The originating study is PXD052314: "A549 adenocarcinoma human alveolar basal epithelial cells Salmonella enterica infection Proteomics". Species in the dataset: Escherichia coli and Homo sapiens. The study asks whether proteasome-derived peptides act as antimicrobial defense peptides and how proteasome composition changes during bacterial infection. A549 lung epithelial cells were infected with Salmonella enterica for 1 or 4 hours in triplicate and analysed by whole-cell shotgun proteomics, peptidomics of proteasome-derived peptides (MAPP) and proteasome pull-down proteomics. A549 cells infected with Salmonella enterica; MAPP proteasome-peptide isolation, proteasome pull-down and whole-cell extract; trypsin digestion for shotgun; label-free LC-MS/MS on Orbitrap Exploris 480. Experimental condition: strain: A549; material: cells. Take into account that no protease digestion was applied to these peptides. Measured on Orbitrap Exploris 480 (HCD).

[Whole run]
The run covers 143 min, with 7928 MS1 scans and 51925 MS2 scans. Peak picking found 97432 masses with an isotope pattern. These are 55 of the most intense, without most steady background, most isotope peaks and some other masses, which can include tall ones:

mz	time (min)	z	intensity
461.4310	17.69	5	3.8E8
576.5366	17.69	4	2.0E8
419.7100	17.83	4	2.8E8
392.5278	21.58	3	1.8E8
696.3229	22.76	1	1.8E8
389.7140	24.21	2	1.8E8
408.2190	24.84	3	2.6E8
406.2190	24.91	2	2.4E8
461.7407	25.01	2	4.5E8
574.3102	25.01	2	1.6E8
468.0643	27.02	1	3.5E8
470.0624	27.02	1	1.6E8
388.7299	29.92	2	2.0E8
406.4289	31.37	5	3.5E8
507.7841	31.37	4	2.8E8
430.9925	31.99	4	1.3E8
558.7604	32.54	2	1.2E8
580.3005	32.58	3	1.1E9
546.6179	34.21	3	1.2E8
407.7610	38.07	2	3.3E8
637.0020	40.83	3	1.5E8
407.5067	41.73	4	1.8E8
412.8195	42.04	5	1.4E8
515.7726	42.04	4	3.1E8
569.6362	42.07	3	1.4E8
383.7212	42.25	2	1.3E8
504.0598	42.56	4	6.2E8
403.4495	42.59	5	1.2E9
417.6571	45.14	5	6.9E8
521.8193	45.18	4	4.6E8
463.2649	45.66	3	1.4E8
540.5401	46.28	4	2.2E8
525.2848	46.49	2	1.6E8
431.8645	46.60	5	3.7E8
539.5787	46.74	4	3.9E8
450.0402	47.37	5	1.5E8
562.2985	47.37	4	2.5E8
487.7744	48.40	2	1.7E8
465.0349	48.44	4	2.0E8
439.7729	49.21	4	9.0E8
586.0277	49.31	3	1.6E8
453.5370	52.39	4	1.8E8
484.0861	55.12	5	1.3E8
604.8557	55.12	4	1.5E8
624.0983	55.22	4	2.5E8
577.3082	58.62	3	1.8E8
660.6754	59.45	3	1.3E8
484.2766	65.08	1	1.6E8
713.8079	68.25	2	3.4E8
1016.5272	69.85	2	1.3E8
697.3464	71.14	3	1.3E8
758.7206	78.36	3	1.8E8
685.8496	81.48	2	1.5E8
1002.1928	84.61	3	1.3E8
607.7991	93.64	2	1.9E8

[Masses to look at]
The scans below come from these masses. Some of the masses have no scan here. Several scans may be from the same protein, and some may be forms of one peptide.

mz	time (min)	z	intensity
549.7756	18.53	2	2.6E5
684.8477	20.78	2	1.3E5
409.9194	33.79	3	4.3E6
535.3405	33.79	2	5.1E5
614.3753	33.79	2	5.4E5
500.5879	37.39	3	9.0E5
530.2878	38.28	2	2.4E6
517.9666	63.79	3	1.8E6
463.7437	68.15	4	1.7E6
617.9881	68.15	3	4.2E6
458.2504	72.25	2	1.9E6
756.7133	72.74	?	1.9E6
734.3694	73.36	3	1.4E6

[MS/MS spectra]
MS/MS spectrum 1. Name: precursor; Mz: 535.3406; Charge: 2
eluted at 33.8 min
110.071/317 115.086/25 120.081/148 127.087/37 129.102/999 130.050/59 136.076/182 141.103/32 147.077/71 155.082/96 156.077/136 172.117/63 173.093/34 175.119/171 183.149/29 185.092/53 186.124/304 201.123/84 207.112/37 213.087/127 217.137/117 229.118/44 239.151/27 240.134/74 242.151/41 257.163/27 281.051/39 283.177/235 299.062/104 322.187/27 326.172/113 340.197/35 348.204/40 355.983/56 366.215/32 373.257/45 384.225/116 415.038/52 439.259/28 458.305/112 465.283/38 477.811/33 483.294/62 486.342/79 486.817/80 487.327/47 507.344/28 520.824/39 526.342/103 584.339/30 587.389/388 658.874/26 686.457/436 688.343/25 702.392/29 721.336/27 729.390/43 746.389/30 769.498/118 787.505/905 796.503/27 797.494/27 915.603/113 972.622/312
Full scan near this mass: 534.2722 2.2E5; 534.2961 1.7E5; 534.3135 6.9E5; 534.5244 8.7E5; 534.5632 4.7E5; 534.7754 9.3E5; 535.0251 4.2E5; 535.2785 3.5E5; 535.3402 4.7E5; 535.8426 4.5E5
Leading candidate: PGKTVTIVVR, 99%
Annotation:
| m/z | ion |
|---|---|
| 175.119 | y(1) |
| 373.257 | y(3) |
| 486.342 | y(4) |
| 587.389 | y(5) |
| 686.457 | y(6) |
| 787.505 | y(7) |
| 915.603 | y(8) |
| 458.305 | y(8)++ |
| 972.622 | y(9) |
| 486.817 | y(9)++ |
| 155.082 | b(2) |
| 283.177 | b(3) |
| 384.225 | b(4) |
| 483.294 | b(5) |
| 242.151 | b(5)++ |
| 584.339 | b(6) |
| 257.163 | y(2)-NH3 |
| 769.498 | y(7)-H2O |
| 477.811 | y(9)-H2O++ |
| 366.215 | b(4)-H2O |
| 465.283 | b(5)-H2O |
| 127.087 | a(2) |
| 186.124 | int GK |
| 201.123 | int TV |

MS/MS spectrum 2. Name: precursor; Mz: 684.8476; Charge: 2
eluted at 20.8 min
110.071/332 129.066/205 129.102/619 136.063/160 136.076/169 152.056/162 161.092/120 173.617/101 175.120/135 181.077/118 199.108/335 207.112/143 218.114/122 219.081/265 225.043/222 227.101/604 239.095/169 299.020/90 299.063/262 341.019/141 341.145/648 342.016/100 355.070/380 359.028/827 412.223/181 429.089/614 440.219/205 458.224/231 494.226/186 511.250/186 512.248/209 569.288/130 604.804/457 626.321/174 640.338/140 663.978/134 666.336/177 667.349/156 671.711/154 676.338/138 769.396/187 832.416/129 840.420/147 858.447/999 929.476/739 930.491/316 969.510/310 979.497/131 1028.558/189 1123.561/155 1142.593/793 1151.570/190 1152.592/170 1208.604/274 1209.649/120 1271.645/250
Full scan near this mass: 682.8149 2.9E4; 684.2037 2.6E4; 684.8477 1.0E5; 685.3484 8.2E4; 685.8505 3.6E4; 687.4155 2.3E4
Leading candidate: PENVAPRSGATAGAA, 99%
Annotation:
| m/z | ion |
|---|---|
| 161.092 | y(2) |
| 218.114 | y(3) |
| 858.447 | y(10) |
| 929.476 | y(11) |
| 1028.558 | y(12) |
| 1142.593 | y(13) |
| 1271.645 | y(14) |
| 227.101 | b(2) |
| 341.145 | b(3) |
| 440.219 | b(4) |
| 511.250 | b(5) |
| 979.497 | b(10) |
| 1151.570 | b(12) |
| 1208.604 | b(13) |
| 604.804 | b(13)++ |
| 840.420 | y(10)-H2O |
| 494.226 | b(5)-NH3 |
| 199.108 | a(2) |
| 412.223 | a(4) |
| 676.338 | prec-NH3++ |
| 129.066 | int GA |

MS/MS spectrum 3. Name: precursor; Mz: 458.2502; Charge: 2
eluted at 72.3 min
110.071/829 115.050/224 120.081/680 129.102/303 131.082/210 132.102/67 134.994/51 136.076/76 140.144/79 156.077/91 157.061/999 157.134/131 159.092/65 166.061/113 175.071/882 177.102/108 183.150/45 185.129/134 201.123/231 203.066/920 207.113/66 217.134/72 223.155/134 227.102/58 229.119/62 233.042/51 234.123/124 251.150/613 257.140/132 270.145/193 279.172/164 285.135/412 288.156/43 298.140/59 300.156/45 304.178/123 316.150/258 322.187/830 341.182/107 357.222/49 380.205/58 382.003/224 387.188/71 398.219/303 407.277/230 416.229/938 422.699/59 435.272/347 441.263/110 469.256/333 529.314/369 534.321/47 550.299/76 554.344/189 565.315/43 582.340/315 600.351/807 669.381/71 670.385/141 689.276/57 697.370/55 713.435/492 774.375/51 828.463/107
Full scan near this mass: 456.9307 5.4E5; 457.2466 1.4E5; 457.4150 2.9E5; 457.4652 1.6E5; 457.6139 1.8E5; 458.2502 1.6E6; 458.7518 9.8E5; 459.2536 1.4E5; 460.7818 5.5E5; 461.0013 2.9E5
Leading candidate: SDLALHFL, 99%
Annotation:
| m/z | ion |
|---|---|
| 132.102 | y(1) |
| 279.172 | y(2) |
| 416.229 | y(3) |
| 529.314 | y(4) |
| 600.351 | y(5) |
| 713.435 | y(6) |
| 357.222 | y(6)++ |
| 828.463 | y(7) |
| 203.066 | b(2) |
| 316.150 | b(3) |
| 387.188 | b(4) |
| 398.219 | y(3)-H2O |
| 298.140 | b(3)-H2O |
| 175.071 | a(2) |
| 288.156 | a(3) |
| 157.134 | int LA-CO |
| 185.129 | int LA |
| 201.123 | int DL-CO |
| 223.155 | int LH-CO |
| 229.119 | int DL |
| 251.150 | int LH |
| 257.140 | int HF-CO |
| 285.135 | int HF |
| 300.156 | int DLA |
| 322.187 | int ALH |
| 435.272 | int LALH |
| 469.256 | int ALHF |
| 110.071 | immonium H |
| 120.081 | immonium F |

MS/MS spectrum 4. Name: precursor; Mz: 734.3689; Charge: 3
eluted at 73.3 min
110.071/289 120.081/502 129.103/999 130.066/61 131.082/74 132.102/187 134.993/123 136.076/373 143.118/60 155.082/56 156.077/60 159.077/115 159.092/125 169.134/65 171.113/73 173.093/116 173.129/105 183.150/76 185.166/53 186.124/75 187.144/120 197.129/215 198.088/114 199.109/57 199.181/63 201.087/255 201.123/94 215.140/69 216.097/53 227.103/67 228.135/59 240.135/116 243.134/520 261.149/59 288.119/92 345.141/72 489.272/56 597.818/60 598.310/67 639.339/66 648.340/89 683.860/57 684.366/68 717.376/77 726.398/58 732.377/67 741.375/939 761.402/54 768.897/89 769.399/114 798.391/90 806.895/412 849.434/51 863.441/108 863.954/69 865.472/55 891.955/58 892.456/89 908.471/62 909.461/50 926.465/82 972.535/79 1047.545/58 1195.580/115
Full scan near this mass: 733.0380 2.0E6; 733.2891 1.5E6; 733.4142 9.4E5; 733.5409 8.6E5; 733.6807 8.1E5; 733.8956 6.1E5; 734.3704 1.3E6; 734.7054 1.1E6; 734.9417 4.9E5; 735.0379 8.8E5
Leading candidate: GTKPVAHIDQFTADMLGSAEL, 99%
Annotation:
| m/z | ion |
|---|---|
| 132.102 | y(1) |
| 159.077 | b(2) |
| 597.818 | b(11)++ |
| 648.340 | b(12)++ |
| 683.860 | b(13)++ |
| 741.375 | b(14)++ |
| 806.895 | b(15)++ |
| 863.441 | b(16)++ |
| 891.955 | b(17)++ |
| 243.134 | y(2)-H2O |
| 639.339 | b(12)-H2O++ |
| 926.465 | b(18)-H2O++ |
| 131.082 | a(2) |
| 143.118 | int VA-CO |
| 155.082 | int TA-H2O |
| 169.134 | int PV-CO |
| 171.113 | int VA |
| 173.093 | int TA |
| 197.129 | int PV |
| 198.088 | int GSA-H2O |
| 201.087 | int AE |
| 216.097 | int GSA |
| 288.119 | int TAD |
| 345.141 | int GSAE |
| 110.071 | immonium H |
| 120.081 | immonium F |
| 684.366 | b(13)++ isotope |
| 892.456 | b(17)++ isotope |

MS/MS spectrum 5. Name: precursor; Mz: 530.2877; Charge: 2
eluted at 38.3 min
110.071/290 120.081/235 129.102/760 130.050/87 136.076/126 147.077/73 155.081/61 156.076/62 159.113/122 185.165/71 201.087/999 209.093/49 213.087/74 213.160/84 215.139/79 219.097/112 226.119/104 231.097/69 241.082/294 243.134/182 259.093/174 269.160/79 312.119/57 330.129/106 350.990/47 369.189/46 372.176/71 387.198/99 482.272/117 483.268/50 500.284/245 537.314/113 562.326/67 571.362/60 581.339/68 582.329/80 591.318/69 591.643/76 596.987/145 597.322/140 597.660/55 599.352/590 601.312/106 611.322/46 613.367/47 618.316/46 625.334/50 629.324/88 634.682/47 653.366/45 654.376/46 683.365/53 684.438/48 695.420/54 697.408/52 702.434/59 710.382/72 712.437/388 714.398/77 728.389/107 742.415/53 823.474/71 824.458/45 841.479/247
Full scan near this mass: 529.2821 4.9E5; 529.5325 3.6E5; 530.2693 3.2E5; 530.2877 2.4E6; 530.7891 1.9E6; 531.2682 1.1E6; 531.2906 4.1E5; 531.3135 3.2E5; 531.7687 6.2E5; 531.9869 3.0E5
Leading candidate: GSNKLVIEEA, 99%
Annotation:
| m/z | ion |
|---|---|
| 219.097 | y(2) |
| 387.198 | b(4) |
| 500.284 | b(5) |
| 599.352 | b(6) |
| 712.437 | b(7) |
| 841.479 | b(8) |
| 201.087 | y(2)-H2O |
| 330.129 | y(3)-H2O |
| 369.189 | b(4)-H2O |
| 482.272 | b(5)-H2O |
| 581.339 | b(6)-H2O |
| 582.329 | b(6)-NH3 |
| 823.474 | b(8)-H2O |
| 824.458 | b(8)-NH3 |
| 684.438 | a(7) |
| 372.176 | int IEE |

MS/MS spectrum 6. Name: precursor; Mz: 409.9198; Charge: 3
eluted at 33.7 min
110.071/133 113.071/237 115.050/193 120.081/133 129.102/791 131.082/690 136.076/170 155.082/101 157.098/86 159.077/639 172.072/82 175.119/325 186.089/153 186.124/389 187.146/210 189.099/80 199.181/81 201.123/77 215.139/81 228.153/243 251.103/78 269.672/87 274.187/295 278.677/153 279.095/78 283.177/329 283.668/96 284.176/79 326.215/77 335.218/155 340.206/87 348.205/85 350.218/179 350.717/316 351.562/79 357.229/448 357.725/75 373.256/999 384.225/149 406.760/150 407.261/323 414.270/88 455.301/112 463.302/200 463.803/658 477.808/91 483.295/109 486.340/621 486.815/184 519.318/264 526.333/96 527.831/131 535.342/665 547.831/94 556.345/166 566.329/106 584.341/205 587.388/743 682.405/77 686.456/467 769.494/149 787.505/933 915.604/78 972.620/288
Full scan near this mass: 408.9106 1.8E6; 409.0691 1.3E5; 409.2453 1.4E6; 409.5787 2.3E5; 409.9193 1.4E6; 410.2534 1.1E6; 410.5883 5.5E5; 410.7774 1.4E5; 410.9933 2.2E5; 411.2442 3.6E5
Relative to scan 1, the neutral mass is about 158.07 Da heavier. The peaks in common include scan 1's y(3), y(4), y(5), y(6), y(7), y(8), y(9) and y(9)++.
Leading candidate: ASPGKTVTIVVR, 99%
Annotation:
| m/z | ion |
|---|---|
| 175.119 | y(1) |
| 274.187 | y(2) |
| 373.256 | y(3) |
| 486.340 | y(4) |
| 587.388 | y(5) |
| 686.456 | y(6) |
| 787.505 | y(7) |
| 915.604 | y(8) |
| 972.620 | y(9) |
| 486.815 | y(9)++ |
| 535.342 | y(10)++ |
| 357.229 | y(10)+++ |
| 159.077 | b(2) |
| 335.218 | y(6)-NH3++ |
| 769.494 | y(7)-H2O |
| 477.808 | y(9)-H2O++ |
| 526.333 | y(10)-H2O++ |
| 131.082 | a(2) |
| 155.082 | int PG |
| 186.124 | int GK |
| 187.146 | int TI-CO |
| 201.123 | int TV |
| 215.139 | int TI |
| 283.177 | int PGK |
| 384.225 | int PGKT |
| 483.295 | int PGKTV |
| 584.341 | int PGKTVT |

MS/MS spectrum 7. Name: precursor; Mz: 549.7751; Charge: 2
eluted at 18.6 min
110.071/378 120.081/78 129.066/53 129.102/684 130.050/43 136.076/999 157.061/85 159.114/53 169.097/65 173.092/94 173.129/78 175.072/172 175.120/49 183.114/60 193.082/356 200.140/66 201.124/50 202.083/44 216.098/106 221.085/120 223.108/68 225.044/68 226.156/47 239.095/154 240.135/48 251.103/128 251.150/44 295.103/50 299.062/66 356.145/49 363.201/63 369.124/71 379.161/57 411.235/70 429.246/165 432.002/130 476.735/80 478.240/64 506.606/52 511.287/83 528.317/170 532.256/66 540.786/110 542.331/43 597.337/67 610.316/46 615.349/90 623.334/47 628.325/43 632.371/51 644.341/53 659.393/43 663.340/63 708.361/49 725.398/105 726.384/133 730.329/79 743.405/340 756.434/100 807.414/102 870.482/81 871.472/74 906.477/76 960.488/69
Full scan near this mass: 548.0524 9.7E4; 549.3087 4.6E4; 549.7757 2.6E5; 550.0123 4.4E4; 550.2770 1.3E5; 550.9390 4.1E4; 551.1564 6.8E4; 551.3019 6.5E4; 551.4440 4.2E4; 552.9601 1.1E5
Leading candidate: NSKVVSQYSS, 99%
Annotation:
| m/z | ion |
|---|---|
| 193.082 | y(2) |
| 356.145 | y(3) |
| 202.083 | b(2) |
| 429.246 | b(4) |
| 528.317 | b(5) |
| 615.349 | b(6) |
| 743.405 | b(7) |
| 906.477 | b(8) |
| 175.072 | y(2)-H2O |
| 411.235 | b(4)-H2O |
| 511.287 | b(5)-NH3 |
| 597.337 | b(6)-H2O |
| 725.398 | b(7)-H2O |
| 726.384 | b(7)-NH3 |
| 363.201 | b(7)-H2O++ |
| 216.098 | int SQ |
| 223.108 | int YS-CO |
| 251.103 | int YS |
| 379.161 | int SQY |
| 136.076 | immonium Y |

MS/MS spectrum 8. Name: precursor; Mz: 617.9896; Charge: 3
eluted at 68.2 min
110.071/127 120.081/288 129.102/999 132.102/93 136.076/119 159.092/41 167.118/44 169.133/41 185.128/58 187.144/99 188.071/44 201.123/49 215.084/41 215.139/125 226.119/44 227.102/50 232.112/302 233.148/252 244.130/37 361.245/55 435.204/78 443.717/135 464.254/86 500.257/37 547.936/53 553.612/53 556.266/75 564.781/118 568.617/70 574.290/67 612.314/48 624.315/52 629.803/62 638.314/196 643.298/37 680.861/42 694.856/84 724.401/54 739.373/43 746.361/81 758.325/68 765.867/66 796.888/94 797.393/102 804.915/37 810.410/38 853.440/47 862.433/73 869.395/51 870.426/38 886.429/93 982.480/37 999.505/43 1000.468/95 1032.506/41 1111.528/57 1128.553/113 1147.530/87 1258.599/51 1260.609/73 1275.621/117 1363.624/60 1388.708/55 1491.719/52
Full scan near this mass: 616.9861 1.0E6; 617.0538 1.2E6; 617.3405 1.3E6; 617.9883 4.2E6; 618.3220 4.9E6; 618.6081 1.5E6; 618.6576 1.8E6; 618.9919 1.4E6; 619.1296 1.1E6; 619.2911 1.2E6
Leading candidate: KDIEREDIEFICKTI, 99%
Annotation:
| m/z | ion |
|---|---|
| 132.102 | y(1) |
| 233.148 | y(2) |
| 361.245 | y(3) |
| 464.254 | y(4) |
| 724.401 | y(6) |
| 853.440 | y(7) |
| 804.915 | y(13)++ |
| 862.433 | y(14)++ |
| 244.130 | b(2) |
| 886.429 | b(7) |
| 443.717 | b(7)++ |
| 999.505 | b(8) |
| 500.257 | b(8)++ |
| 1128.553 | b(9) |
| 564.781 | b(9)++ |
| 1275.621 | b(10) |
| 638.314 | b(10)++ |
| 1388.708 | b(11) |
| 694.856 | b(11)++ |
| 1491.719 | b(12) |
| 746.361 | b(12)++ |
| 810.410 | b(13)++ |
| 215.139 | y(2)-H2O |
| 739.373 | y(12)-H2O++ |
| 226.119 | b(2)-H2O |
| 227.102 | b(2)-NH3 |
| 869.395 | b(7)-NH3 |
| 435.204 | b(7)-NH3++ |
| 982.480 | b(8)-NH3 |
| 1111.528 | b(9)-NH3 |
| 556.266 | b(9)-NH3++ |
| 1258.599 | b(10)-NH3 |
| 629.803 | b(10)-NH3++ |
| 612.314 | prec-NH3+++ |
| 232.112 | int CK |
| 120.081 | immonium F |

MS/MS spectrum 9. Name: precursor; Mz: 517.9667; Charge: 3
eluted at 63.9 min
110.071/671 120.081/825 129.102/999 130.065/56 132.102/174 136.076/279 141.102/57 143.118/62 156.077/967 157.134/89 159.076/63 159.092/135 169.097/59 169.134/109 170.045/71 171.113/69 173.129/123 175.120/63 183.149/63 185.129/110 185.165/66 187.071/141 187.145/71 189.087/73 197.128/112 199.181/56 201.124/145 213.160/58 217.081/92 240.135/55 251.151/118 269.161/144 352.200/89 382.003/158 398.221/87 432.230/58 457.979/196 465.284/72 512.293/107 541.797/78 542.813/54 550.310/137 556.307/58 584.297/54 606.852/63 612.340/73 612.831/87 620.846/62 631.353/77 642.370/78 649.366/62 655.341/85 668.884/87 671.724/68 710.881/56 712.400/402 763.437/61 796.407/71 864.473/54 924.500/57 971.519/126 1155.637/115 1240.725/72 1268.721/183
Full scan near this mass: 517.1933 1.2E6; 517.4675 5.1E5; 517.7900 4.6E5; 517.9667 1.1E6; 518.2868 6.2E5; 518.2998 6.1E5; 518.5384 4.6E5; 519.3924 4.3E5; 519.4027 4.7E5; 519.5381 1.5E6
Leading candidate: KSILRDALSDLALH, 99%
Annotation:
| m/z | ion |
|---|---|
| 156.077 | y(1) |
| 269.161 | y(2) |
| 655.341 | y(6) |
| 612.340 | y(11)++ |
| 668.884 | y(12)++ |
| 712.400 | y(13)++ |
| 550.310 | b(10)++ |
| 606.852 | b(11)++ |
| 642.370 | b(12)++ |
| 251.151 | y(2)-H2O |
| 541.797 | b(10)-NH3++ |
| 512.293 | prec-NH3+++ |
| 110.071 | immonium H |

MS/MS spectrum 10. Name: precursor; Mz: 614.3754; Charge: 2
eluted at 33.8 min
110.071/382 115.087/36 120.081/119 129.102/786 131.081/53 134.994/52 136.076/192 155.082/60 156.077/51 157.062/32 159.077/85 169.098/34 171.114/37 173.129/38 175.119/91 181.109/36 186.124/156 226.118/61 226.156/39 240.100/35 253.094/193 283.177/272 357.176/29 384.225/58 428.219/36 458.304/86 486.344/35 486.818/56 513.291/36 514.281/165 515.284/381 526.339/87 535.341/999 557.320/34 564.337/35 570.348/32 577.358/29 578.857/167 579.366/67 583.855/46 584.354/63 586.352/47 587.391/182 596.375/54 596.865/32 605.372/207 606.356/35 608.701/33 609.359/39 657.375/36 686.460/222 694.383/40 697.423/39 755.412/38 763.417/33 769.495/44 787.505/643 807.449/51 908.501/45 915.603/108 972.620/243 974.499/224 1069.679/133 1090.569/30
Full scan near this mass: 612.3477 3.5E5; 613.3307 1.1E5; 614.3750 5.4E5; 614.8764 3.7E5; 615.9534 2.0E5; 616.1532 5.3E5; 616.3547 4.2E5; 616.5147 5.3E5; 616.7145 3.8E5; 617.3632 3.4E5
Same neutral mass as scan 6, in a different charge state and at about the same time. Recurring here: that scan's y(4), y(5), y(6), y(7), y(8), y(9), y(9)++ and y(10)++.
Leading candidate: ASPGKTVTIVVR, 99%
Annotation:
| m/z | ion |
|---|---|
| 175.119 | y(1) |
| 486.344 | y(4) |
| 587.391 | y(5) |
| 686.460 | y(6) |
| 787.505 | y(7) |
| 915.603 | y(8) |
| 458.304 | y(8)++ |
| 972.620 | y(9) |
| 486.818 | y(9)++ |
| 1069.679 | y(10) |
| 535.341 | y(10)++ |
| 578.857 | y(11)++ |
| 159.077 | b(2) |
| 769.495 | y(7)-H2O |
| 526.339 | y(10)-H2O++ |
| 570.348 | y(11)-NH3++ |
| 131.081 | a(2) |
| 605.372 | prec-H2O++ |
| 155.082 | int PG |
| 186.124 | int GK |
| 283.177 | int PGK |
| 384.225 | int PGKT |

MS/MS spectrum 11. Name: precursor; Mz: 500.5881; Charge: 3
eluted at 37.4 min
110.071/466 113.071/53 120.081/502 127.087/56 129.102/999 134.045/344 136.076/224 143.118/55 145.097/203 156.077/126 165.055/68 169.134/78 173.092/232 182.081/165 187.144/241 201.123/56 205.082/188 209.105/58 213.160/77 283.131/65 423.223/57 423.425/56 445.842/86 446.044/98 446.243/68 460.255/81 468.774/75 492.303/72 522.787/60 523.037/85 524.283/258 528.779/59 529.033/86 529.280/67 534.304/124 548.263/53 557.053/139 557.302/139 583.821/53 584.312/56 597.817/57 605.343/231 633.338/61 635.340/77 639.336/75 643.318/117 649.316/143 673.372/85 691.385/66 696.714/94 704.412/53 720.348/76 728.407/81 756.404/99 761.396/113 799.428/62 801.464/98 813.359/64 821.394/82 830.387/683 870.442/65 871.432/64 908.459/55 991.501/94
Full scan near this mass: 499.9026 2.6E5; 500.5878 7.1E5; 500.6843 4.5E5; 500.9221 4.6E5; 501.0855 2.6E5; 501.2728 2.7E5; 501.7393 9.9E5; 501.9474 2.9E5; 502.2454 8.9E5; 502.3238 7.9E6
Leading candidate: GTKPVAHIDQFTAD, 90%
Annotation:
| m/z | ion |
|---|---|
| 134.045 | y(1) |
| 205.082 | y(2) |
| 691.385 | b(7) |
| 460.255 | b(9)++ |
| 524.283 | b(10)++ |
| 597.817 | b(11)++ |
| 673.372 | b(7)-H2O |
| 639.336 | b(12)-H2O++ |
| 633.338 | int PVAHID |
| 110.071 | immonium H |
| 120.081 | immonium F |

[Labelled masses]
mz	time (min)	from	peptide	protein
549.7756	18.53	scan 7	NSKVVSQYSS	CCT4
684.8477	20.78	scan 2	PENVAPRSGATAGAA	CCT4
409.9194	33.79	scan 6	ASPGKTVTIVVR	CCT4
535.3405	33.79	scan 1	PGKTVTIVVR	CCT4
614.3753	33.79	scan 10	ASPGKTVTIVVR	CCT4
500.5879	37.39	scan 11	GTKPVAHIDQFTAD	CCT4
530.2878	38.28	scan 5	GSNKLVIEEA	CCT4
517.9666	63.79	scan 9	KSILRDALSDLALH	CCT4
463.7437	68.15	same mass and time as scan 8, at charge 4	KDIEREDIEFICKTI	CCT4
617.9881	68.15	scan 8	KDIEREDIEFICKTI	CCT4
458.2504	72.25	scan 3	SDLALHFL	CCT4
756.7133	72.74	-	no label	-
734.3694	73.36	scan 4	GTKPVAHIDQFTADMLGSAEL	CCT4

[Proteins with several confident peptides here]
- Scans 1, 2, 3, 4, 5, 6, 7, 8, 9, 10 and 11: 10 peptides of T-complex protein 1 subunit delta (CCT4, P50991). These scans cover residues 2-16, 172-181, 302-317, 326-361 and 380-401 of its 539 residues.